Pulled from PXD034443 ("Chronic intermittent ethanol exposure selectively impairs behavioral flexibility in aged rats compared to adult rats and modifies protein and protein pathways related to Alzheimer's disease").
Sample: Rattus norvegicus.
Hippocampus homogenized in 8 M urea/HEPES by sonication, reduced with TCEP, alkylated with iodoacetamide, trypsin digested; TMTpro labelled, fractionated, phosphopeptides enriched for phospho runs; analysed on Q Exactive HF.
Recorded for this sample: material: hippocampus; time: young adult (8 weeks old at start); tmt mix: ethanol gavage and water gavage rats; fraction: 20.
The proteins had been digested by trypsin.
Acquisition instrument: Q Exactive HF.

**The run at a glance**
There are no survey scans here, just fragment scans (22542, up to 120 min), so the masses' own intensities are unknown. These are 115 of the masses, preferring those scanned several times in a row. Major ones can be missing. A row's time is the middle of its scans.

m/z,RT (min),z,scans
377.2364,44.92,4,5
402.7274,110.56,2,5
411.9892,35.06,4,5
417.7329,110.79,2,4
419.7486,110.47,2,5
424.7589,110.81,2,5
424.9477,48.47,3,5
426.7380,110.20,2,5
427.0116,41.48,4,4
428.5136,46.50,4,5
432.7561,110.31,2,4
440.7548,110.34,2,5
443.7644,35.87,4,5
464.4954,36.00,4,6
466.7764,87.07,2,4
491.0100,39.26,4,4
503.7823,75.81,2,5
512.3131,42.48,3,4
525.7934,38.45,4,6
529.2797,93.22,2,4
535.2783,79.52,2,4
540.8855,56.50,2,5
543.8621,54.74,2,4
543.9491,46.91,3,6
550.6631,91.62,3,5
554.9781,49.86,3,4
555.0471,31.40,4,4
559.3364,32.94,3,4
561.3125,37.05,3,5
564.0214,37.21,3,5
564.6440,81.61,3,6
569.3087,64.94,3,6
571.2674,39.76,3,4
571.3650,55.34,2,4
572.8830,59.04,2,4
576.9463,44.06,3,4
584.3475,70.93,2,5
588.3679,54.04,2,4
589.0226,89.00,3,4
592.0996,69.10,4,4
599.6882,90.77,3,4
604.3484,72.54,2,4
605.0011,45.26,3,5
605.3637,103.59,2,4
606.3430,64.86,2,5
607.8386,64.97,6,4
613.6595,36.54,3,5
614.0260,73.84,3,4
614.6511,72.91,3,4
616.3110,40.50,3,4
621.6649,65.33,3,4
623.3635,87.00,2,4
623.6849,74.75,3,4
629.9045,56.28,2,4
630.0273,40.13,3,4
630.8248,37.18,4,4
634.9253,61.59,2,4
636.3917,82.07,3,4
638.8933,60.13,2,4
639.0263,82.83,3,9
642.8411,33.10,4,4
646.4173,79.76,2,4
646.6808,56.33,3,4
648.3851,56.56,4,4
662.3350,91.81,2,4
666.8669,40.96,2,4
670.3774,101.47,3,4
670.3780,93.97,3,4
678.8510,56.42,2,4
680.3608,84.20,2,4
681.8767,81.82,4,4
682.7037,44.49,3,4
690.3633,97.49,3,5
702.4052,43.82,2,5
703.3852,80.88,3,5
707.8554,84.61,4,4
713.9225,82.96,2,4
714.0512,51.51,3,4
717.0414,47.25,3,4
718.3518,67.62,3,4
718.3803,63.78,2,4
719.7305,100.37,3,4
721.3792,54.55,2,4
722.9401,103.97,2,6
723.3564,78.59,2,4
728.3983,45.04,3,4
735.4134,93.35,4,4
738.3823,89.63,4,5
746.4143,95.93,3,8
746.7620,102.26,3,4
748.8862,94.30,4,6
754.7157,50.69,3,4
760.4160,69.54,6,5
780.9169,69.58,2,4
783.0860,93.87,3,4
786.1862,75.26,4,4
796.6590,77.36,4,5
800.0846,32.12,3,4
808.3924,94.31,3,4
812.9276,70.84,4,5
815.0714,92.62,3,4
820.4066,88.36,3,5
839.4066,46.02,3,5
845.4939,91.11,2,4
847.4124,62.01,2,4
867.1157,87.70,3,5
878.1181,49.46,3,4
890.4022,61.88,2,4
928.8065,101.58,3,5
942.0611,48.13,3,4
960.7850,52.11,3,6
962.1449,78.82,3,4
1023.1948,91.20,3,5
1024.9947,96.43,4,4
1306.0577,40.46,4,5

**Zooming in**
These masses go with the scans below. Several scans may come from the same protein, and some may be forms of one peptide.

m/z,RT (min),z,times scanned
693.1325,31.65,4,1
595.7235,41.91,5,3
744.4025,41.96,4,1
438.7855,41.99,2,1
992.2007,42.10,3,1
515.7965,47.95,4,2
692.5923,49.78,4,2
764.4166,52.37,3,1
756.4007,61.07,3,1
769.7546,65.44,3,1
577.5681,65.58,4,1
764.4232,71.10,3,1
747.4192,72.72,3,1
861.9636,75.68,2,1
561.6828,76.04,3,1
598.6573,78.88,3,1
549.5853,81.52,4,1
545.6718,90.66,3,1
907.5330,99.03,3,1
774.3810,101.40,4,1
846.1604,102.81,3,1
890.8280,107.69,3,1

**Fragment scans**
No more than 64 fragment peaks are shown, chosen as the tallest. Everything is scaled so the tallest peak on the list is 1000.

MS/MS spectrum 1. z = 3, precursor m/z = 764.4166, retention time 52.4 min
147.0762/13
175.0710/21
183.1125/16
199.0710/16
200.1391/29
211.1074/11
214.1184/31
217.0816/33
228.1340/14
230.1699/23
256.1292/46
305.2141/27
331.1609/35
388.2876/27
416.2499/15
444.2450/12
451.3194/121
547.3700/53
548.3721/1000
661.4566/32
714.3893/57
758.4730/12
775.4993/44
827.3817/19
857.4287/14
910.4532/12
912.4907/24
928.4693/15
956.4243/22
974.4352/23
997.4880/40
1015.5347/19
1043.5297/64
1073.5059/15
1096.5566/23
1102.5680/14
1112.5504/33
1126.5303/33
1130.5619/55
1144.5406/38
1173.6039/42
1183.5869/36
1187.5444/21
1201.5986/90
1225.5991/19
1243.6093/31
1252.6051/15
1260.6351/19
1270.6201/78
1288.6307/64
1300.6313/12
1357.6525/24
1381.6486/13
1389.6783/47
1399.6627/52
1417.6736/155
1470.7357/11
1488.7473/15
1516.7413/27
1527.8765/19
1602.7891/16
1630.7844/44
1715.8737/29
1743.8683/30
Suggested sequence: SSVGINRPTMSASEVNIPK(tmtpro) (near certain, 99%)
Peak assignments: a2+ at 147.0762; b2+ at 175.0710; internal-SE-H2O at 199.0710; internal-IN-CO at 200.1391; internal-VN at 214.1184; internal-SE at 217.0816; internal-IN at 228.1340; b3-H2O+ at 256.1292; cleaved tag at 305.2141; b4+ at 331.1609; a5+ at 416.2499; b5+ at 444.2450; y1+ at 451.3194; y2+ at 548.3721; y3+ at 661.4566; b7+ at 714.3893; y4-NH3+ at 758.4730; y4+ at 775.4993; b9+ at 912.4907; a10+ at 1015.5347; b10+ at 1043.5297; a11+ at 1102.5680; b11-H2O+ at 1112.5504; b11+ at 1130.5619; a12+ at 1173.6039; b12-H2O+ at 1183.5869; b12+ at 1201.5986; a13+ at 1260.6351; b13-H2O+ at 1270.6201; b13+ at 1288.6307; a14+ at 1389.6783; b14-H2O+ at 1399.6627; b14+ at 1417.6736; a15+ at 1488.7473; b15+ at 1516.7413; a16+ at 1602.7891; b16+ at 1630.7844; a17+ at 1715.8737; b17+ at 1743.8683

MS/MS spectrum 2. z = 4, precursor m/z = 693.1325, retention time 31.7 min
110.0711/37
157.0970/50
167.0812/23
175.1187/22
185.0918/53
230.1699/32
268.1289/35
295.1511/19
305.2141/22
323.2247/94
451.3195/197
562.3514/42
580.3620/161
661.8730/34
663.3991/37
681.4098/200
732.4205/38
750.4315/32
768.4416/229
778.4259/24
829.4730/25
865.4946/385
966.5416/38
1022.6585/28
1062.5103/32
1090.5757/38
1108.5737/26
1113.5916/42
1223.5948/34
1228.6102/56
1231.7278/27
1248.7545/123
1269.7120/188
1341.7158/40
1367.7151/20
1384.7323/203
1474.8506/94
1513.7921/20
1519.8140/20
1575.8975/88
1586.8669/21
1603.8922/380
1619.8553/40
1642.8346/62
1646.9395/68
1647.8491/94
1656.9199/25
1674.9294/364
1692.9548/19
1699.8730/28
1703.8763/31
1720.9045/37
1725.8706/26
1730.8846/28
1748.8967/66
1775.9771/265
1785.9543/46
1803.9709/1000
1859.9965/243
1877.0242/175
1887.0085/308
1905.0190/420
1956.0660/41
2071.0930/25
Suggested sequence: (tmtpro)-K(tmtpro)REPEPEEAETPSTEK(tmtpro) (near certain, 99%)
Peak assignments: internal-PS-CO at 157.0970; internal-PS-H2O at 167.0812; internal-PS at 185.0918; cleaved tag at 305.2141; y1+ at 451.3195; y2-H2O+ at 562.3514; y2+ at 580.3620; y3-H2O+ at 663.3991; y3+ at 681.4098; y4-H2O+ at 750.4315; y4+ at 768.4416; y5+ at 865.4946; y6+ at 966.5416; b3+ at 1022.6585; b5-NH3+ at 1231.7278; b5+ at 1248.7545; b7+ at 1474.8506; a8+ at 1575.8975; b8-NH3+ at 1586.8669; b8+ at 1603.8922; a9+ at 1646.9395; b9-H2O+ at 1656.9199; b9+ at 1674.9294; a10+ at 1775.9771; b10-H2O+ at 1785.9543; b10+ at 1803.9709; a11+ at 1877.0242; b11-H2O+ at 1887.0085; b11+ at 1905.0190; b13-H2O+ at 2071.0930

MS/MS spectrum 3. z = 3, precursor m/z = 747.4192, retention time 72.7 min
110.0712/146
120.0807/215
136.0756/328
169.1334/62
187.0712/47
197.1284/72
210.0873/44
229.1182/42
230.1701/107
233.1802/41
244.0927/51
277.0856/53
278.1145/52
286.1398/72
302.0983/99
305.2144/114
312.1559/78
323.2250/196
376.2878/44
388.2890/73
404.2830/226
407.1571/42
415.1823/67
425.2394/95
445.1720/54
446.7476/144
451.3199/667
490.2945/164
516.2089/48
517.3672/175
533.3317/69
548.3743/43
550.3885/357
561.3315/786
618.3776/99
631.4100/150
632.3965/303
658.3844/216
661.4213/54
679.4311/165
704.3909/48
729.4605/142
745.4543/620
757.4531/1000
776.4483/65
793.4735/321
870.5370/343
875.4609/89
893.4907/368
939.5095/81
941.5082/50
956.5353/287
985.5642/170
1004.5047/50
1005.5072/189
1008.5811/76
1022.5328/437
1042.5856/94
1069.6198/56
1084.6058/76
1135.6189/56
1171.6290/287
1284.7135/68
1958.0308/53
Suggested sequence: (tmtpro)-GQAPVIDGELYNEVK(tmtpro) (near certain, 99%)
Peak assignments: Imm-Y at 136.0756; internal-PV-CO at 169.1334; internal-GE at 187.0712; internal-PV at 197.1284; internal-ID at 229.1182; internal-NE at 244.0927; internal-YN at 278.1145; internal-IDG at 286.1398; internal-DGE at 302.0983; cleaved tag at 305.2144; internal-YNE at 407.1571; internal-IDGE at 415.1823; internal-PVID at 425.2394; y1+ at 451.3199; b2+ at 490.2945; a3+ at 533.3317; y2+ at 550.3885; b3+ at 561.3315; b4+ at 658.3844; y3-H2O+ at 661.4213; y3+ at 679.4311; a5+ at 729.4605; b5+ at 757.4531; y4-NH3+ at 776.4483; y4+ at 793.4735; b6+ at 870.5370; y5-NH3+ at 939.5095; y5+ at 956.5353; b7+ at 985.5642; b8+ at 1042.5856; y6+ at 1069.6198; b9+ at 1171.6290; b10+ at 1284.7135

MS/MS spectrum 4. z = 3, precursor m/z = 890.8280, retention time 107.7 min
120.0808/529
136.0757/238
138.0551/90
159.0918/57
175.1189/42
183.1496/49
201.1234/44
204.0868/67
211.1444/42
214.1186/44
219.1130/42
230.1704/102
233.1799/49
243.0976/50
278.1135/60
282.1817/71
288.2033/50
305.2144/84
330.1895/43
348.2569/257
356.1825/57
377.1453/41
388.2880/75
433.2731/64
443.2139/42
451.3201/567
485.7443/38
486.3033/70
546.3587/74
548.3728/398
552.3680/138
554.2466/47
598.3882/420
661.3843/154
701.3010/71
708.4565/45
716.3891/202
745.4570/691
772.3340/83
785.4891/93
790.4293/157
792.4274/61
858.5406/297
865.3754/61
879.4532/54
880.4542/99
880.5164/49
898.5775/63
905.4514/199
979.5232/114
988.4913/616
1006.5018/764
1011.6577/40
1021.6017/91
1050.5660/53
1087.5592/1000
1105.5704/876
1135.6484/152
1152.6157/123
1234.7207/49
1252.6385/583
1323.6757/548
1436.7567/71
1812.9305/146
Suggested sequence: (tmtpro)-QLDEDTVFALVNYIFFK(tmtpro) (near certain, 99%)
Peak assignments: Imm-F at 120.0808; Imm-Y at 136.0757; internal-TV at 201.1234; internal-VN at 214.1186; internal-FA at 219.1130; internal-NY at 278.1135; cleaved tag at 305.2144; b1+ at 433.2731; y1+ at 451.3201; b2+ at 546.3587; y2+ at 598.3882; b3+ at 661.3843; y3+ at 745.4570; b4+ at 790.4293; y4+ at 858.5406; b5+ at 905.4514; b6-H2O+ at 988.4913; b6+ at 1006.5018; y5+ at 1021.6017; b7-H2O+ at 1087.5592; b7+ at 1105.5704; y6+ at 1135.6484; y7+ at 1234.7207; b8+ at 1252.6385; b9+ at 1323.6757; b10+ at 1436.7567; b13+ at 1812.9305

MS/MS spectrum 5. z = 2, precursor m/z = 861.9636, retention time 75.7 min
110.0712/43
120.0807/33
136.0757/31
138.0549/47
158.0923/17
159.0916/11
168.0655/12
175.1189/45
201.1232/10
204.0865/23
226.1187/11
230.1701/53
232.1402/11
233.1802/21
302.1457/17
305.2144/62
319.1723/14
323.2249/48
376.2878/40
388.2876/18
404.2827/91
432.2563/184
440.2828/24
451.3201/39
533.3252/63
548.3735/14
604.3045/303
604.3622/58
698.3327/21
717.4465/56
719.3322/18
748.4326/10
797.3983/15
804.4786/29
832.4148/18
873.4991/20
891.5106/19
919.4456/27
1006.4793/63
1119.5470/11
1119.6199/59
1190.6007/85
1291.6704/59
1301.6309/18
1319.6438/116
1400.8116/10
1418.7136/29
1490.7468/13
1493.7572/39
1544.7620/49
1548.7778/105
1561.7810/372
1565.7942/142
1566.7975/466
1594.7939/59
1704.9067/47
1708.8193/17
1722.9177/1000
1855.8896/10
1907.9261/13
Suggested sequence: (tmtpro)-VEALSSLDGDLSGR (near certain, 99%)
Peak assignments: y1-NH3+ at 158.0923; y1+ at 175.1189; y2+ at 232.1402; y3-NH3+ at 302.1457; cleaved tag at 305.2144; y3+ at 319.1723; a1+ at 376.2878; b1+ at 404.2827; y4+ at 432.2563; b2+ at 533.3252; y6+ at 604.3045; b3+ at 604.3622; b4+ at 717.4465; y7+ at 719.3322; b5+ at 804.4786; y8+ at 832.4148; b6-H2O+ at 873.4991; b6+ at 891.5106; y9+ at 919.4456; y10+ at 1006.4793; b8+ at 1119.6199; y12+ at 1190.6007; b10+ at 1291.6704; y13-H2O+ at 1301.6309; y13+ at 1319.6438; precursor+ at 1722.9177

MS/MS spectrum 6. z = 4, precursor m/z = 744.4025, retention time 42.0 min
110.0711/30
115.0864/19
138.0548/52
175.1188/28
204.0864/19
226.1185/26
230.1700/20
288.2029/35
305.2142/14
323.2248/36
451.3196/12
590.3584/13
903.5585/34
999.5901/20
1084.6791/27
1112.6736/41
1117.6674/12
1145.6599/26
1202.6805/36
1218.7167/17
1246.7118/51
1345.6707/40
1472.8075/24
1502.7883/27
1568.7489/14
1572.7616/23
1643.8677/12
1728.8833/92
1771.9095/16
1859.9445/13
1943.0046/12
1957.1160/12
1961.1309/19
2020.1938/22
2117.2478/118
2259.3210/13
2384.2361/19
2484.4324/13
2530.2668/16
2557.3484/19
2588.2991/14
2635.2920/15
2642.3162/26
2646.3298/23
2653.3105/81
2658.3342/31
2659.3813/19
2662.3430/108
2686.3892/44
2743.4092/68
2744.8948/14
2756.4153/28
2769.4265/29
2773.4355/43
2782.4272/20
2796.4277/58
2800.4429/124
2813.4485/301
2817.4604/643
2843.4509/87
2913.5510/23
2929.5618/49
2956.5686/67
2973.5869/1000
Suggested sequence: (tmtpro)-ERPPTFLTPEGNESHK(tmtpro)EELR (very likely, 90%)
Peak assignments: Imm-H at 110.0711; y1+ at 175.1188; y2+ at 288.2029; cleaved tag at 305.2142; b2+ at 590.3584; a7+ at 1117.6674; b7+ at 1145.6599; y7+ at 1202.6805; a8+ at 1218.7167; b8+ at 1246.7118; b10+ at 1472.8075; y10+ at 1502.7883; b12+ at 1643.8677; y12+ at 1728.8833; b14+ at 1859.9445; y14+ at 1943.0046

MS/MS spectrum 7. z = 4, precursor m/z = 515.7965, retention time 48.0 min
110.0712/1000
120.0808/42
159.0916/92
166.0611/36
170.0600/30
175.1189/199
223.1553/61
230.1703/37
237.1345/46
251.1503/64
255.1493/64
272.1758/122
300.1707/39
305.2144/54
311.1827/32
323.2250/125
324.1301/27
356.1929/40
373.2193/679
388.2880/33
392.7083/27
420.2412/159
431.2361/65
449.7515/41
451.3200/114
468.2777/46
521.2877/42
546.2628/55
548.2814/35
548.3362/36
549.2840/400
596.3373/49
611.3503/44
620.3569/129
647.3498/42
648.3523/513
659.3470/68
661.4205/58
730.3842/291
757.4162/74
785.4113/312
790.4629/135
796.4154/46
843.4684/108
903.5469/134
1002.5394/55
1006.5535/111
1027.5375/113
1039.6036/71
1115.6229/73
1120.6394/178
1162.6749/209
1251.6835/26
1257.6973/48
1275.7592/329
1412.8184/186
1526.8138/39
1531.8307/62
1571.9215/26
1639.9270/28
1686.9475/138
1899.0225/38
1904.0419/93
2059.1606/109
Suggested sequence: (tmtpro)-N(deam)EVHLEIK(tmtpro)DPTR (near certain, 99%)
Peak assignments: Imm-H at 110.0712; y1+ at 175.1189; internal-HL-CO at 223.1553; internal-VH at 237.1345; internal-HL at 251.1503; cleaved tag at 305.2144; y3-NH3+ at 356.1929; y3+ at 373.2193; b1+ at 420.2412; b5++ at 449.7515; a2+ at 521.2877; internal-K(tmtpro)D at 548.3362; b2+ at 549.2840; a3+ at 620.3569; b3+ at 648.3523; internal-IK(tmtpro)D at 661.4205; a4+ at 757.4162; b4+ at 785.4113; internal-EIK(tmtpro)D at 790.4629; b6+ at 1027.5375; y7+ at 1162.6749; y8+ at 1275.7592; y9+ at 1412.8184

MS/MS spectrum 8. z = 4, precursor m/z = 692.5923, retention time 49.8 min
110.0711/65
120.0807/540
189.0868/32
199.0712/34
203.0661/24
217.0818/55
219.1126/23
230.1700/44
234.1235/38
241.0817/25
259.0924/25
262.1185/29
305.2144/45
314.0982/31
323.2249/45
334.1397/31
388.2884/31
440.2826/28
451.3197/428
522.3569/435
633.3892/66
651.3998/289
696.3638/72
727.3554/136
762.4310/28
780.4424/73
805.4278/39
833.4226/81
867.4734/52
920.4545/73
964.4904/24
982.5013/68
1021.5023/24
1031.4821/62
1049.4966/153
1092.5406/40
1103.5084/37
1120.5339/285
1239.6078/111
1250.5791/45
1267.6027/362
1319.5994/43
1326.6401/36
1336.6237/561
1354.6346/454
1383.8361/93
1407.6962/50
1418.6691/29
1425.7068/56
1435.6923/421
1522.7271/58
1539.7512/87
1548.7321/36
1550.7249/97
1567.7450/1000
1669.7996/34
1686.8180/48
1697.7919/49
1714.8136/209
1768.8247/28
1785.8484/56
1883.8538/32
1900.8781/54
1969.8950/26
Suggested sequence: (tmtpro)-NNYHSEAFSVNFADSEEAK(tmtpro) (near certain, 99%)
Peak assignments: Imm-H at 110.0711; Imm-F at 120.0807; internal-SE-CO at 189.0868; internal-SE-H2O at 199.0712; internal-DS at 203.0661; internal-SE at 217.0818; internal-AF at 219.1126; internal-NF-CO at 234.1235; internal-EE-H2O at 241.0817; internal-EE at 259.0924; internal-NF at 262.1185; cleaved tag at 305.2144; internal-FAD at 334.1397; y1+ at 451.3197; y2+ at 522.3569; y3-H2O+ at 633.3892; y3+ at 651.3998; b3+ at 696.3638; b10++ at 727.3554; y4-H2O+ at 762.4310; y4+ at 780.4424; a4+ at 805.4278; b4+ at 833.4226; y5+ at 867.4734; b5+ at 920.4545; y6-H2O+ at 964.4904; y6+ at 982.5013; a6+ at 1021.5023; b6-H2O+ at 1031.4821; b6+ at 1049.4966; a7+ at 1092.5406; b7-NH3+ at 1103.5084; b7+ at 1120.5339; a8+ at 1239.6078; b8-NH3+ at 1250.5791; b8+ at 1267.6027; a9+ at 1326.6401; b9-H2O+ at 1336.6237; b9+ at 1354.6346; b10-H2O+ at 1435.6923; a11+ at 1539.7512; b11-NH3+ at 1550.7249; b11+ at 1567.7450; a12+ at 1686.8180; b12-NH3+ at 1697.7919; b12+ at 1714.8136; b13-NH3+ at 1768.8247; b13+ at 1785.8484; b14-NH3+ at 1883.8538; b14+ at 1900.8781; b15-H2O+ at 1969.8950

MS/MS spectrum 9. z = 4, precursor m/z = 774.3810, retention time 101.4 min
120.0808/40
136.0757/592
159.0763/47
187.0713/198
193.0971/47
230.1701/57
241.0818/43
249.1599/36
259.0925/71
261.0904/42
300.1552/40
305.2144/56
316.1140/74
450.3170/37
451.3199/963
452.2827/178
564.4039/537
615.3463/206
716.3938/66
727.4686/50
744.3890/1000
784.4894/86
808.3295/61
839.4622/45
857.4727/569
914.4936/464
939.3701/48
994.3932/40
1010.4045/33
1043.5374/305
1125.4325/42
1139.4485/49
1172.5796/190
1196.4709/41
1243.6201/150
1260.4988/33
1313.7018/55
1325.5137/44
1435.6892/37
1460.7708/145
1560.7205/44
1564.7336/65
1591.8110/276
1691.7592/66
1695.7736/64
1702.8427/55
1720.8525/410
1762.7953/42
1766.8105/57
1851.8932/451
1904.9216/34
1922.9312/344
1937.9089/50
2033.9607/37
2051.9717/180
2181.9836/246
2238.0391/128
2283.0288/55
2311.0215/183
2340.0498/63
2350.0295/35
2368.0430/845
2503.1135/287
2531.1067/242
Suggested sequence: (tmtpro)-FYELGEEAMEMFREDEGYIK(tmtpro) (near certain, 99%)
Peak assignments: Imm-F at 120.0808; Imm-Y at 136.0757; internal-GE-CO at 159.0763; internal-GE at 187.0713; internal-EE-H2O at 241.0818; internal-EE at 259.0925; internal-ME at 261.0904; internal-ELG at 300.1552; cleaved tag at 305.2144; internal-GEE at 316.1140; y1+ at 451.3199; b1+ at 452.2827; y2+ at 564.4039; b2+ at 615.3463; a3+ at 716.3938; y3+ at 727.4686; b3+ at 744.3890; y4+ at 784.4894; b4-H2O+ at 839.4622; b4+ at 857.4727; b5+ at 914.4936; b6+ at 1043.5374; b7+ at 1172.5796; b8+ at 1243.6201; y8+ at 1313.7018; y9+ at 1460.7708; y10+ at 1591.8110; y11-H2O+ at 1702.8427; y11+ at 1720.8525; y12+ at 1851.8932; y13-H2O+ at 1904.9216; y13+ at 1922.9312; b13+ at 1937.9089; y14-H2O+ at 2033.9607; y14+ at 2051.9717; b15+ at 2181.9836; y16+ at 2238.0391; a16+ at 2283.0288; b16+ at 2311.0215; a17+ at 2340.0498; b17-H2O+ at 2350.0295; b17+ at 2368.0430; a18+ at 2503.1135; b18+ at 2531.1067

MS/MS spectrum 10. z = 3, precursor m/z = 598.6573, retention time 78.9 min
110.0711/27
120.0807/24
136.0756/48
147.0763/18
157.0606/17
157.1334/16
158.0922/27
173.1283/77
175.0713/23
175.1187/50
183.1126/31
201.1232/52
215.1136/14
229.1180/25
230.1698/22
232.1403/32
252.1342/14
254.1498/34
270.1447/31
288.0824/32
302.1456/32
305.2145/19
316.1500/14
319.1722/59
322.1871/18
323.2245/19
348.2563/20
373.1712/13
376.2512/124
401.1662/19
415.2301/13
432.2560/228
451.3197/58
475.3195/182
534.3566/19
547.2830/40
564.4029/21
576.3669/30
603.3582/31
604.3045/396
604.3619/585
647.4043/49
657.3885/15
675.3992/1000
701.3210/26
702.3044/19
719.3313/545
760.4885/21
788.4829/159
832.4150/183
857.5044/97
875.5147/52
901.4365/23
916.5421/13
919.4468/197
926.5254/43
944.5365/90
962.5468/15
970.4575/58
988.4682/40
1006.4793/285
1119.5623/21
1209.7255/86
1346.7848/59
Against scan 5, this peptide measures about 71.04 Da heavier. Recurring here: that scan's y2+, y3+, y4+, y6+, y7+, y8+, y9+ and y10+. Moved by the same mass: scan 5's b1+ to 475.3195 (b2+ here), b2+ to 604.3619 (b3+ here), b3+ to 675.3992 (b4+ here), b4+ to 788.4829 (b5+ here), b5+ to 875.5147 (b6+ here).
Suggested sequence: (tmtpro)-AVEALSSLDGDLSGR (near certain, 99%)
Peak assignments: internal-SS-CO at 147.0763; internal-SS-H2O at 157.0606; y1-NH3+ at 158.0922; internal-LS-CO at 173.1283; internal-SS at 175.0713; y1+ at 175.1187; internal-LS-H2O at 183.1126; internal-LS at 201.1232; y2-NH3+ at 215.1136; internal-VE at 229.1180; y2+ at 232.1403; internal-DGD at 288.0824; y3-NH3+ at 302.1456; cleaved tag at 305.2145; internal-SLD at 316.1500; y3+ at 319.1722; a1+ at 348.2563; internal-SLDG at 373.1712; b1+ at 376.2512; internal-LDGD at 401.1662; y4-NH3+ at 415.2301; y4+ at 432.2560; b2+ at 475.3195; y5+ at 547.2830; a3+ at 576.3669; y6+ at 604.3045; b3+ at 604.3619; a4+ at 647.4043; b4-H2O+ at 657.3885; b4+ at 675.3992; y7-H2O+ at 701.3210; y7-NH3+ at 702.3044; y7+ at 719.3313; a5+ at 760.4885; b5+ at 788.4829; y8+ at 832.4150; b6-H2O+ at 857.5044; b6+ at 875.5147; y9-H2O+ at 901.4365; y9+ at 919.4468; b7-H2O+ at 944.5365; b7+ at 962.5468; y10-H2O+ at 988.4682; y10+ at 1006.4793; y11+ at 1119.5623

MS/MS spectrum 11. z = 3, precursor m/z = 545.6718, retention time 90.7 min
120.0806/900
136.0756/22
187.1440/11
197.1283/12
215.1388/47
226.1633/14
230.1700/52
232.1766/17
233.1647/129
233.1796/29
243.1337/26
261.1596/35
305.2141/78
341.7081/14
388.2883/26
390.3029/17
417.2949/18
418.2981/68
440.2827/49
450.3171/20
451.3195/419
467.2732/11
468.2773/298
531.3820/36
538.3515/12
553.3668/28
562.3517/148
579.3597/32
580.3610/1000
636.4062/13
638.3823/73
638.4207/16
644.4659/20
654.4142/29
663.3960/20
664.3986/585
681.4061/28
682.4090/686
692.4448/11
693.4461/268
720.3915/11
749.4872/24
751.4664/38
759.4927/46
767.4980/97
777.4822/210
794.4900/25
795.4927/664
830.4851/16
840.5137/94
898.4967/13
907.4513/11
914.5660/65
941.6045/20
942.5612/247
Suggested sequence: (tmtpro)-YITLFIEK(tmtpro) (near certain, 99%)
Peak assignments: Imm-F at 120.0806; Imm-Y at 136.0756; internal-IT-CO at 187.1440; internal-IT-H2O at 197.1283; internal-IT at 215.1388; y1++ at 226.1633; internal-LF-CO at 233.1647; internal-IE at 243.1337; internal-LF at 261.1596; cleaved tag at 305.2141; a1+ at 440.2827; y1+ at 451.3195; b1+ at 468.2773; a2+ at 553.3668; y2-H2O+ at 562.3517; y2+ at 580.3610; a3+ at 654.4142; b3-H2O+ at 664.3986; b3+ at 682.4090; y3+ at 693.4461; a4+ at 767.4980; b4-H2O+ at 777.4822; b4+ at 795.4927; y4+ at 840.5137; a5+ at 914.5660; b5+ at 942.5612

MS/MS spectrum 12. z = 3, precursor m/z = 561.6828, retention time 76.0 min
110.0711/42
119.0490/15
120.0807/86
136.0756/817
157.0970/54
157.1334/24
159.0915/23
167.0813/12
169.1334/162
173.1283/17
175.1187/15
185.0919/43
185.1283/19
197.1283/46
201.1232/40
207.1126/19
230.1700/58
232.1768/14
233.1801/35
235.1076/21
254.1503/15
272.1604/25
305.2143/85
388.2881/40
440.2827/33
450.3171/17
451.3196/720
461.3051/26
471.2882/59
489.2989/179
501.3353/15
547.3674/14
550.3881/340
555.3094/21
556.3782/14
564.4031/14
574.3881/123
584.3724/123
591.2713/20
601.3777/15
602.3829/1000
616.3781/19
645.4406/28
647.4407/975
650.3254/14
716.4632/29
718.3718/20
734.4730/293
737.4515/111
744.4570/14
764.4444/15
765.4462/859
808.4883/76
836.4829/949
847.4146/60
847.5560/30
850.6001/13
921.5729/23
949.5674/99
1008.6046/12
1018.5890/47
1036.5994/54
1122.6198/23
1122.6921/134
Suggested sequence: (tmtpro)-PSLYALSPVK(tmtpro) (near certain, 99%)
Peak assignments: Imm-Y at 136.0756; internal-SP-CO at 157.0970; internal-AL-CO at 157.1334; internal-SP-H2O at 167.0813; internal-PV-CO at 169.1334; internal-SL-CO at 173.1283; internal-SP at 185.0919; internal-AL at 185.1283; internal-PV at 197.1283; internal-SL at 201.1232; internal-YA-CO at 207.1126; internal-YA at 235.1076; internal-ALS-H2O at 254.1503; internal-ALS at 272.1604; cleaved tag at 305.2143; y1+ at 451.3196; a2+ at 461.3051; b2-H2O+ at 471.2882; b2+ at 489.2989; y2+ at 550.3881; a3+ at 574.3881; b3-H2O+ at 584.3724; b3+ at 602.3829; y3+ at 647.4407; y4-H2O+ at 716.4632; y4+ at 734.4730; a4+ at 737.4515; b4+ at 765.4462; a5+ at 808.4883; b5+ at 836.4829; y5+ at 847.5560; a6+ at 921.5729; b6+ at 949.5674; a7+ at 1008.6046; b7-H2O+ at 1018.5890; b7+ at 1036.5994

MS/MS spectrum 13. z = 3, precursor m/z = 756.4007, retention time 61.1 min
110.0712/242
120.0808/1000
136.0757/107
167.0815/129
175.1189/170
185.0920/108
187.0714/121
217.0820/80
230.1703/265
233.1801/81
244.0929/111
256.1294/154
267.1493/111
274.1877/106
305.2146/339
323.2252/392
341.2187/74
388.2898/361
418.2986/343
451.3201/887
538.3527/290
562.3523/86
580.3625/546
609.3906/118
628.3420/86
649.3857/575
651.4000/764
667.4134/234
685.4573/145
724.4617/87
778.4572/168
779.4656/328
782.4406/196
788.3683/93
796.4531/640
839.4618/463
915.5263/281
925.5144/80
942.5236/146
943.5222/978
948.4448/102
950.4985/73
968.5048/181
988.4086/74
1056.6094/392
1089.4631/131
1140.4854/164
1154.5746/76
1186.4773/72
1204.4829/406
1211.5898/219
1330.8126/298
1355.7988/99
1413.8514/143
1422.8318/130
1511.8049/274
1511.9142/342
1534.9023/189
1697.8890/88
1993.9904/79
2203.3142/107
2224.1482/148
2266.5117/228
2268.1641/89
Suggested sequence: K(tmtpro)TDFFIGGEEGMAEK(tmtpro) (near certain, 98%)
Peak assignments: Imm-F at 120.0808; internal-GE at 187.0714; internal-TD at 217.0820; internal-GGE at 244.0929; cleaved tag at 305.2146; y1+ at 451.3201; y2-H2O+ at 562.3523; y2+ at 580.3625; b3+ at 649.3857; y3+ at 651.4000; y4+ at 782.4406; b4+ at 796.4531; y5+ at 839.4618; a5+ at 915.5263; b5-H2O+ at 925.5144; b5+ at 943.5222; y6-H2O+ at 950.4985; y6+ at 968.5048; b6+ at 1056.6094; y8+ at 1154.5746; y9+ at 1211.5898

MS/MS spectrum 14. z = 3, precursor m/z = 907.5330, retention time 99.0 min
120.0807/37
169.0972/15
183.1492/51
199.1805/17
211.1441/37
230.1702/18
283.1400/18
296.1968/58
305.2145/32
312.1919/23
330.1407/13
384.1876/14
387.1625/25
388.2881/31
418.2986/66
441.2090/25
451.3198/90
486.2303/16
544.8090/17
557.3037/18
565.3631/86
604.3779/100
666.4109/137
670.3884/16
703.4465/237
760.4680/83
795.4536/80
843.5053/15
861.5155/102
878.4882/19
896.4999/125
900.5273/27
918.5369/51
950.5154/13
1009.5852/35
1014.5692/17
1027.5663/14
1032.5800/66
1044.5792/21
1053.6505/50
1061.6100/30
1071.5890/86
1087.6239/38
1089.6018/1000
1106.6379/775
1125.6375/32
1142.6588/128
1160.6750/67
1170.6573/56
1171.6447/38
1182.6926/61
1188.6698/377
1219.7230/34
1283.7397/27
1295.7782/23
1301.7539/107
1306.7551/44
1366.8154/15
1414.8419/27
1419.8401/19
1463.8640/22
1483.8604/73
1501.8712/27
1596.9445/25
Suggested sequence: (tmtpro)-LWVGTGNGVIISIPLTETNK(tmtpro) (near certain, 99%)
Peak assignments: internal-IP-CO at 183.1492; internal-IP at 211.1441; cleaved tag at 305.2145; internal-PLT at 312.1919; internal-GTGN at 330.1407; b1+ at 418.2986; y1+ at 451.3198; y2+ at 565.3631; b2+ at 604.3779; y3+ at 666.4109; b3+ at 703.4465; b4+ at 760.4680; y4+ at 795.4536; b5-H2O+ at 843.5053; b5+ at 861.5155; y5-H2O+ at 878.4882; y5+ at 896.4999; b6-H2O+ at 900.5273; b6+ at 918.5369; y6+ at 1009.5852; b7-H2O+ at 1014.5692; b7+ at 1032.5800; a8+ at 1061.6100; b8-H2O+ at 1071.5890; b8+ at 1089.6018; y7+ at 1106.6379; a9+ at 1160.6750; b9-H2O+ at 1170.6573; b9-NH3+ at 1171.6447; b9+ at 1188.6698; y8+ at 1219.7230; b10-H2O+ at 1283.7397; b10+ at 1301.7539; y9+ at 1306.7551; b11+ at 1414.8419; y10+ at 1419.8401; b12-H2O+ at 1483.8604; b12+ at 1501.8712; b13-H2O+ at 1596.9445

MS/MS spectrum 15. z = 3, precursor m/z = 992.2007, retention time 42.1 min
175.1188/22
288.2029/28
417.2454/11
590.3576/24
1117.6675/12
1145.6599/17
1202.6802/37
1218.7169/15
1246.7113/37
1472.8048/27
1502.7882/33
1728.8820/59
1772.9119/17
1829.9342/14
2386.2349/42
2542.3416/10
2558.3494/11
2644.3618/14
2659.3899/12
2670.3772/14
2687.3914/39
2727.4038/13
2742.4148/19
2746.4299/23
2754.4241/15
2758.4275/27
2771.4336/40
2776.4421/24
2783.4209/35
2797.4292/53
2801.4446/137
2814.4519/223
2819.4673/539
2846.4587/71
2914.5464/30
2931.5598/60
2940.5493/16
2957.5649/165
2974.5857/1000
The same neutral mass as scan 6, in a different charge state and at about the same time. Recurring here: scan 6's b7+, b8+, b10+, y1+, y2+, y7+, y10+ and y12+.
Suggested sequence: (tmtpro)-ERPPTFLTPEGNESHK(tmtpro)EELR (very likely, 90%)
Peak assignments: y1+ at 175.1188; y2+ at 288.2029; y3+ at 417.2454; b2+ at 590.3576; a7+ at 1117.6675; b7+ at 1145.6599; y7+ at 1202.6802; a8+ at 1218.7169; b8+ at 1246.7113; b10+ at 1472.8048; y10+ at 1502.7882; y12+ at 1728.8820; b13+ at 1772.9119; y13+ at 1829.9342; b17+ at 2558.3494; a18+ at 2659.3899; b18-NH3+ at 2670.3772; b18+ at 2687.3914; precursor+ at 2974.5857

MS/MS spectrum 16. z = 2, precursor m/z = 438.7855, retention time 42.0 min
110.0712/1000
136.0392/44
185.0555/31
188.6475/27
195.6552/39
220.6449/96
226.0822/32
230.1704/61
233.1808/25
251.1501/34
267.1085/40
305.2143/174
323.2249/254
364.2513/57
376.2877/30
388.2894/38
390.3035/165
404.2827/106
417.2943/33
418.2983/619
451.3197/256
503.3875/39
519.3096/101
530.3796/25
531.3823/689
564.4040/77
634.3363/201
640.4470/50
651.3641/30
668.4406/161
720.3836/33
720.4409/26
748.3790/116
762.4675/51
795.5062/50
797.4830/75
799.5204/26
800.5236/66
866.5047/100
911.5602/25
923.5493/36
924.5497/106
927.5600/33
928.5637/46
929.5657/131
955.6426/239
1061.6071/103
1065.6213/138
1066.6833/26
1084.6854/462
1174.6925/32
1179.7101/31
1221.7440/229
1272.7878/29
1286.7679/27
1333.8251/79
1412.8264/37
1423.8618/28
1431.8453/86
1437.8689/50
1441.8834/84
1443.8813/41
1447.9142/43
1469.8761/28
Suggested sequence: no peptide assigned

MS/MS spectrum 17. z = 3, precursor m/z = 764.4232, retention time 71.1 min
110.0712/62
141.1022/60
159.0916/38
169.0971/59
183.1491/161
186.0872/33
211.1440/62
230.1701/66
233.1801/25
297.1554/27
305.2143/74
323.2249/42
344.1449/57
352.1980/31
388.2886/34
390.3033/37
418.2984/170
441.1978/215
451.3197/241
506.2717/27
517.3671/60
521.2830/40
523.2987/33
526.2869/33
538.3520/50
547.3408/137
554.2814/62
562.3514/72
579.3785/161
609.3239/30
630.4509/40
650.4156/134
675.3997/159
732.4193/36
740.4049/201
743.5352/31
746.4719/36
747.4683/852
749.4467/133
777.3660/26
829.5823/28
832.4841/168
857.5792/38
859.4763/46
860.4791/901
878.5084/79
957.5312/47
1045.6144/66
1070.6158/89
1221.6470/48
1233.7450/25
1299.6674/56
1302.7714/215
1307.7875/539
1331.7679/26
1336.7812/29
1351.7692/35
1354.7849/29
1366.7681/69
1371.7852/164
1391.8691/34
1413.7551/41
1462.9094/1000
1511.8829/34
Suggested sequence: (tmtpro)-LEQGQPIDDLMPAQK(tmtpro) (near certain, 99%)
Peak assignments: internal-PA-CO at 141.1022; internal-PA at 169.0971; internal-PI-CO at 183.1491; internal-QG at 186.0872; internal-PI at 211.1440; internal-PAQ at 297.1554; cleaved tag at 305.2143; internal-IDD at 344.1449; a1+ at 390.3033; b1+ at 418.2984; internal-PIDD at 441.1978; y1+ at 451.3197; b2+ at 547.3408; internal-PIDDL at 554.2814; y2-NH3+ at 562.3514; y2+ at 579.3785; y3+ at 650.4156; b3+ at 675.3997; b4+ at 732.4193; y4+ at 747.4683; a5+ at 832.4841; b5+ at 860.4791; y5+ at 878.5084; b6+ at 957.5312; b7+ at 1070.6158; y8+ at 1221.6470; b10+ at 1413.7551
Likely co-fragmented peptide: (tmtpro)-LVLLNM(ox)PGPPR, 2+, precursor 763.96. Ions: b2+ at 517.3671; y5+ at 523.2987; b3+ at 630.4509; b4+ at 743.5352; b5+ at 857.5792

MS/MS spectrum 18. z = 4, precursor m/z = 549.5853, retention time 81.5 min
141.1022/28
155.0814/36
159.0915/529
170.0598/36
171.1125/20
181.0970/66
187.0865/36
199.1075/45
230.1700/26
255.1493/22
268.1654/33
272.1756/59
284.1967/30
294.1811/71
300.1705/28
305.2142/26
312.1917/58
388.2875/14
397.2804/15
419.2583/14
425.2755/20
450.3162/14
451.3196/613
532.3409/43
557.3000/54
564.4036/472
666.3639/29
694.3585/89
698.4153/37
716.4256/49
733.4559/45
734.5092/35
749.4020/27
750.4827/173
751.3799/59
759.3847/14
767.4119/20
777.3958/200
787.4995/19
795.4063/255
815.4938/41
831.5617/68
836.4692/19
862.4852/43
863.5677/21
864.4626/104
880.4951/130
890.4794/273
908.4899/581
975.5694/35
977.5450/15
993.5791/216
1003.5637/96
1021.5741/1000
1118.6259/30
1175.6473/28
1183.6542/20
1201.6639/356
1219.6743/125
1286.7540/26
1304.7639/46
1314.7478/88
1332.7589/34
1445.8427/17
Suggested sequence: (tmtpro)-HDHTLIPTILWLK(tmtpro) (near certain, 99%)
Peak assignments: Imm-W at 159.0915; internal-PT-CO at 171.1125; internal-PT-H2O at 181.0970; internal-PT at 199.1075; internal-LW-CO at 272.1756; internal-IPT-H2O at 294.1811; internal-LW at 300.1705; cleaved tag at 305.2142; internal-IPT at 312.1917; internal-TLIP at 425.2755; y1+ at 451.3196; b2+ at 557.3000; y2+ at 564.4036; a3+ at 666.3639; b3+ at 694.3585; y3-NH3+ at 733.4559; y3+ at 750.4827; a4+ at 767.4119; b4-H2O+ at 777.3958; b4+ at 795.4063; y4+ at 863.5677; a5+ at 880.4951; b5-H2O+ at 890.4794; b5+ at 908.4899; a6+ at 993.5791; b6-H2O+ at 1003.5637; b6+ at 1021.5741; b7+ at 1118.6259; b8-H2O+ at 1201.6639; b8+ at 1219.6743; a9+ at 1304.7639; b9-H2O+ at 1314.7478; b9+ at 1332.7589; b10+ at 1445.8427
Likely co-fragmented peptide: (tmtpro)-NLPSVPGLLK(tmtpro), 3+, precursor 549.35. Ions: b2+ at 532.3409; b4+ at 716.4256; y4+ at 734.5092; b5+ at 815.4938; y5+ at 831.5617

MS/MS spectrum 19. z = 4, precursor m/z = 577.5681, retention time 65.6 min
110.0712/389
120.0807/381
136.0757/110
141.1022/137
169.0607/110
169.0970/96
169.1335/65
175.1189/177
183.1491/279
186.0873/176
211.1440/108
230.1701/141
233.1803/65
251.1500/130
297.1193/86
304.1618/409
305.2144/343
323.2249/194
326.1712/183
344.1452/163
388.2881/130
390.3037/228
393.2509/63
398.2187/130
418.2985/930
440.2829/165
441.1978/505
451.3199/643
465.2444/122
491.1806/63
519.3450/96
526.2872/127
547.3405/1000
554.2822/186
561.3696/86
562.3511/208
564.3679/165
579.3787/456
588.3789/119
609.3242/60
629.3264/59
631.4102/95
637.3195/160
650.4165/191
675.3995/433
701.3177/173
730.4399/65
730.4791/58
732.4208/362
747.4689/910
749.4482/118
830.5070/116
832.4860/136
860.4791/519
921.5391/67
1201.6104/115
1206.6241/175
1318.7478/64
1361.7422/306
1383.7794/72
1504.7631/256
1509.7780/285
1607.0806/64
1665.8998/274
Compared with scan 17, the neutral mass is about 16.00 Da heavier. The peaks in common include scan 17's b2+, b3+, b4+, b5+, y1+, y2+, y3+ and y4+.
Suggested sequence: (tmtpro)-LEQGQPIDDLM(ox)PAQK(tmtpro) (near certain, 99%)
Peak assignments: internal-PA-CO at 141.1022; internal-PA at 169.0970; internal-PI-CO at 183.1491; internal-QG at 186.0873; internal-PI at 211.1440; cleaved tag at 305.2144; internal-PID at 326.1712; internal-IDD at 344.1452; a1+ at 390.3037; b1+ at 418.2985; internal-PIDD at 441.1978; y1+ at 451.3199; internal-DDLM(ox) at 491.1806; a2+ at 519.3450; b2+ at 547.3405; internal-PIDDL at 554.2822; y2-H2O+ at 561.3696; y2-NH3+ at 562.3511; y2+ at 579.3787; y3+ at 650.4165; b3+ at 675.3995; internal-PIDDLM(ox) at 701.3177; y4-NH3+ at 730.4399; b4+ at 732.4208; y4+ at 747.4689; y5-CH4SO+ at 830.5070; a5+ at 832.4860; b5+ at 860.4791; y10-CH4SO+ at 1383.7794

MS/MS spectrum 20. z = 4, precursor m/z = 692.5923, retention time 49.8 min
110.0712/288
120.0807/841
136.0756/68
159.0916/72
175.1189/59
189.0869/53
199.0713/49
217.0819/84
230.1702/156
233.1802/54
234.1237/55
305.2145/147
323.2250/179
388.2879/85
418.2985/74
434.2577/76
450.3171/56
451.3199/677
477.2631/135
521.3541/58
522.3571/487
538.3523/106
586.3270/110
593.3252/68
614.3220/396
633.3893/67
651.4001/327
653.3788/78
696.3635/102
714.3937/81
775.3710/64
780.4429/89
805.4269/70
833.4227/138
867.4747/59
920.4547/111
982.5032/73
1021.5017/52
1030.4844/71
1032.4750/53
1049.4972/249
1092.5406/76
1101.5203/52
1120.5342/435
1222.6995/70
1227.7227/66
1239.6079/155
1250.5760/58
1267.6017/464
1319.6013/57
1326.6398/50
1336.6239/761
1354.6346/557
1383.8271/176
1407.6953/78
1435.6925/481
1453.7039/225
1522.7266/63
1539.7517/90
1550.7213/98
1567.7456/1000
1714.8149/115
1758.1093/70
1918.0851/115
The same precursor as scan 8 and at about the same time. Recurring here: scan 8's b11+, b12+, y1+, y2+, y3+, y4+, y5+ and y6+.
Suggested sequence: (tmtpro)-NNYHSEAFSVNFADSEEAK(tmtpro) (near certain, 99%)
Peak assignments: Imm-H at 110.0712; Imm-F at 120.0807; Imm-Y at 136.0756; internal-SE-CO at 189.0869; internal-SE-H2O at 199.0713; internal-SE at 217.0819; cleaved tag at 305.2145; y1+ at 451.3199; y2+ at 522.3571; y3-H2O+ at 633.3893; y3+ at 651.4001; b3+ at 696.3635; b11-H2O++ at 775.3710; y4+ at 780.4429; a4+ at 805.4269; b4+ at 833.4227; y5+ at 867.4747; b5+ at 920.4547; y6+ at 982.5032; a6+ at 1021.5017; b6-NH3+ at 1032.4750; b6+ at 1049.4972; a7+ at 1092.5406; b7+ at 1120.5342; a8+ at 1239.6079; b8-NH3+ at 1250.5760; b8+ at 1267.6017; a9+ at 1326.6398; b9-H2O+ at 1336.6239; b9+ at 1354.6346; b10-H2O+ at 1435.6925; b10+ at 1453.7039; a11+ at 1539.7517; b11-NH3+ at 1550.7213; b11+ at 1567.7456; b12+ at 1714.8149

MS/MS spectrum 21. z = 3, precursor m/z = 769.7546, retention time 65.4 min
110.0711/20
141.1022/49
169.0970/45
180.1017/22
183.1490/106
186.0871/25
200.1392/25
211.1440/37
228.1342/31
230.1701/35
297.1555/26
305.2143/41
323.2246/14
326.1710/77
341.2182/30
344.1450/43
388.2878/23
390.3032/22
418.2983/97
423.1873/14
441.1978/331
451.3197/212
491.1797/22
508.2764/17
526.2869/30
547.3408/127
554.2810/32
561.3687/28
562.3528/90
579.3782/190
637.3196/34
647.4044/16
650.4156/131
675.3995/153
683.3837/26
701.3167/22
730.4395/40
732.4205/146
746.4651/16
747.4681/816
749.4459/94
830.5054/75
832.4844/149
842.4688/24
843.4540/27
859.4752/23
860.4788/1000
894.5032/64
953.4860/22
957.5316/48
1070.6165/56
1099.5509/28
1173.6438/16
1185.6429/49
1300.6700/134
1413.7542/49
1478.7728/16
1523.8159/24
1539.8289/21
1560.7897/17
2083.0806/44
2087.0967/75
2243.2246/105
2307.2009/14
Same neutral mass as scan 19, in a different charge state and at about the same time. Recurring here: scan 19's b2+, b3+, b4+, b5+, y1+, y2+, y3+ and y4+.
Suggested sequence: (tmtpro)-LEQGQPIDDLM(ox)PAQK(tmtpro) (near certain, 99%)
Peak assignments: internal-PA-CO at 141.1022; internal-PA at 169.0970; internal-PI-CO at 183.1490; internal-QG at 186.0871; internal-PI at 211.1440; internal-PAQ at 297.1555; cleaved tag at 305.2143; internal-PID at 326.1710; internal-IDD at 344.1450; a1+ at 390.3032; b1+ at 418.2983; internal-PIDD at 441.1978; y1+ at 451.3197; internal-DDLM(ox) at 491.1797; b2+ at 547.3408; internal-PIDDL at 554.2810; y2-H2O+ at 561.3687; y2-NH3+ at 562.3528; y2+ at 579.3782; a3+ at 647.4044; y3+ at 650.4156; b3+ at 675.3995; internal-PIDDLM(ox) at 701.3167; y4-NH3+ at 730.4395; b4+ at 732.4205; y4+ at 747.4681; y5-CH4SO+ at 830.5054; a5+ at 832.4844; b5-H2O+ at 842.4688; b5-NH3+ at 843.4540; b5+ at 860.4788; y5+ at 894.5032; b6+ at 957.5316; b7+ at 1070.6165; y8-CH4SO+ at 1173.6438; b8+ at 1185.6429; b9+ at 1300.6700; b10+ at 1413.7542; b11+ at 1560.7897

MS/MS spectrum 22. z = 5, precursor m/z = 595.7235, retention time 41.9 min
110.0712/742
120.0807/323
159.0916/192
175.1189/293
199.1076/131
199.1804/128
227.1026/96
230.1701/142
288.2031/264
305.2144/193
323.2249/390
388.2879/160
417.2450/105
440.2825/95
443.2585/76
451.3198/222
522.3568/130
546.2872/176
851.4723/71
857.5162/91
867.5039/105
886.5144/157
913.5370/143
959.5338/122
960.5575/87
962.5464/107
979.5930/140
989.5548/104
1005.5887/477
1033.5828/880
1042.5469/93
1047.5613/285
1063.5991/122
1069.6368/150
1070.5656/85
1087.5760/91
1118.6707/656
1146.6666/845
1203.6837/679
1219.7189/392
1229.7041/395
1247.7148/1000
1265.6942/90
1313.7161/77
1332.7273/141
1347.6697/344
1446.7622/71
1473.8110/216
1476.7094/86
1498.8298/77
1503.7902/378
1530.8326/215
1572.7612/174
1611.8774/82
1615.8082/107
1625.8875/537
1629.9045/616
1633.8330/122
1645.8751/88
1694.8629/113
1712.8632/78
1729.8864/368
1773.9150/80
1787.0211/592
The same neutral mass as scan 15, at another charge and at about the same time. Shared peaks include that scan's y1+, y2+ and y3+.
Suggested sequence: (tmtpro)-ERPPTFLTPEGNESHK(tmtpro)EELR (very likely, 90%)
Peak assignments: Imm-H at 110.0712; Imm-F at 120.0807; y1+ at 175.1189; y2+ at 288.2031; cleaved tag at 305.2144; y3+ at 417.2450; b5++ at 443.2585; y4+ at 546.2872; b5-H2O+ at 867.5039; y8-H2O+ at 1313.7161

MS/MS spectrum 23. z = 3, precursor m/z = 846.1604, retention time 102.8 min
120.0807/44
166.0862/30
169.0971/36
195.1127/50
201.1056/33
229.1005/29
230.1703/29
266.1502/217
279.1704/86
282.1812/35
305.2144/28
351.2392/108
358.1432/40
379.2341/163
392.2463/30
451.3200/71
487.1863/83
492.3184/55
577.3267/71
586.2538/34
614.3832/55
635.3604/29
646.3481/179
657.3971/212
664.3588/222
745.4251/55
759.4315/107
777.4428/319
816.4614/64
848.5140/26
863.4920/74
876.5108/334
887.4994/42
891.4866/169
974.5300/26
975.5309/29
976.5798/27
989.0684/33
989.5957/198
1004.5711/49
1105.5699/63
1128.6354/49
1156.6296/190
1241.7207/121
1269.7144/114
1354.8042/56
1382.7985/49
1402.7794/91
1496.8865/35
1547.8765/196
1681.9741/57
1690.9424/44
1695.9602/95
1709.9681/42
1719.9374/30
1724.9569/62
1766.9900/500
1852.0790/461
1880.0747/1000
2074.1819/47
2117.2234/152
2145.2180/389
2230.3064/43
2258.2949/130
Suggested sequence: (tmtpro)-SGQSLVLPC(cam)RPPIGLPPAIIF (near certain, 99%)
Peak assignments: Imm-F at 120.0807; y1+ at 166.0862; internal-PA at 169.0971; internal-PP at 195.1127; internal-PPA at 266.1502; y2+ at 279.1704; internal-PAI at 282.1812; cleaved tag at 305.2144; internal-LPPA at 379.2341; b1+ at 392.2463; internal-PPAII at 492.3184; b3+ at 577.3267; b4-H2O+ at 646.3481; y6+ at 657.3971; b4+ at 664.3588; b5-H2O+ at 759.4315; b5+ at 777.4428; a6+ at 848.5140; b6+ at 876.5108; b16++ at 989.0684; b7+ at 989.5957; b10+ at 1402.7794; y14+ at 1547.8765; a13+ at 1681.9741; b13+ at 1709.9681; b14+ at 1766.9900; a15+ at 1852.0790; b15+ at 1880.0747; b17+ at 2074.1819; a18+ at 2117.2234; b18+ at 2145.2180; a19+ at 2230.3064; b19+ at 2258.2949

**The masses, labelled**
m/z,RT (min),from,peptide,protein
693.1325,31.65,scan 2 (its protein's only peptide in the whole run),(tmtpro)-K(tmtpro)REPEPEEAETPSTEK(tmtpro),Dcps (rests on one peptide)
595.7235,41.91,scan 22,(tmtpro)-ERPPTFLTPEGNESHK(tmtpro)EELR,Nrcam
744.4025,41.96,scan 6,(tmtpro)-ERPPTFLTPEGNESHK(tmtpro)EELR,Nrcam
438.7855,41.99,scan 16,unknown,-
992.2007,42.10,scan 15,(tmtpro)-ERPPTFLTPEGNESHK(tmtpro)EELR,Nrcam
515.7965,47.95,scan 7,(tmtpro)-N(deam)EVHLEIK(tmtpro)DPTR,Nrcam
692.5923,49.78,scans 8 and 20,(tmtpro)-NNYHSEAFSVNFADSEEAK(tmtpro),Serpina1
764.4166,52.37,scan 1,SSVGINRPTMSASEVNIPK(tmtpro),Ddhd2
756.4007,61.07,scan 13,K(tmtpro)TDFFIGGEEGMAEK(tmtpro),Nudc
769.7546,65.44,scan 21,(tmtpro)-LEQGQPIDDLM(ox)PAQK(tmtpro),Ckb
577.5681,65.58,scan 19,(tmtpro)-LEQGQPIDDLM(ox)PAQK(tmtpro),Ckb
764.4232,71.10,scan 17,(tmtpro)-LEQGQPIDDLMPAQK(tmtpro),Ckb
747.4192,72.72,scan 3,(tmtpro)-GQAPVIDGELYNEVK(tmtpro),Nudc
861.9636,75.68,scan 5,(tmtpro)-VEALSSLDGDLSGR,Ckb
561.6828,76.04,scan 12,(tmtpro)-PSLYALSPVK(tmtpro),Synpo
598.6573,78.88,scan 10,(tmtpro)-AVEALSSLDGDLSGR,Ckb
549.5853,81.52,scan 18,(tmtpro)-HDHTLIPTILWLK(tmtpro),Nrcam
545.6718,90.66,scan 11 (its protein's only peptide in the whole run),(tmtpro)-YITLFIEK(tmtpro),Stambp (rests on one peptide)
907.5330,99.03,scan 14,(tmtpro)-LWVGTGNGVIISIPLTETNK(tmtpro),Spag9
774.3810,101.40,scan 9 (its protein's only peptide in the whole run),(tmtpro)-FYELGEEAMEMFREDEGYIK(tmtpro),Kcna2 (rests on one peptide)
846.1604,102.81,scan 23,(tmtpro)-SGQSLVLPC(cam)RPPIGLPPAIIF,Nrcam
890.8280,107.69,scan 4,(tmtpro)-QLDEDTVFALVNYIFFK(tmtpro),Serpina1

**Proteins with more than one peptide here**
- Scans 3 and 13: 2 peptides of Nuclear migration protein nudC (Nudc, Q63525). These scans cover residues 39-53 and 214-228 of its 332 residues.
- Scans 4, 8 and 20: 2 peptides of Alpha-1-antiproteinase (Serpina1, P17475). These scans cover residues 154-172 and 193-209 of its 411 residues.
- Scans 5, 10, 17, 19 and 21: 3 peptides of Creatine kinase B-type (Ckb, P07335). These scans cover residues 158-172 and 367-381 of its 381 residues.
- Scans 6, 7, 15, 18, 22 and 23: 4 peptides of Neuronal cell adhesion molecule (Nrcam, P97686). These scans cover residues 159-179, 265-284, 536-547 and 571-583 of its 1214 residues.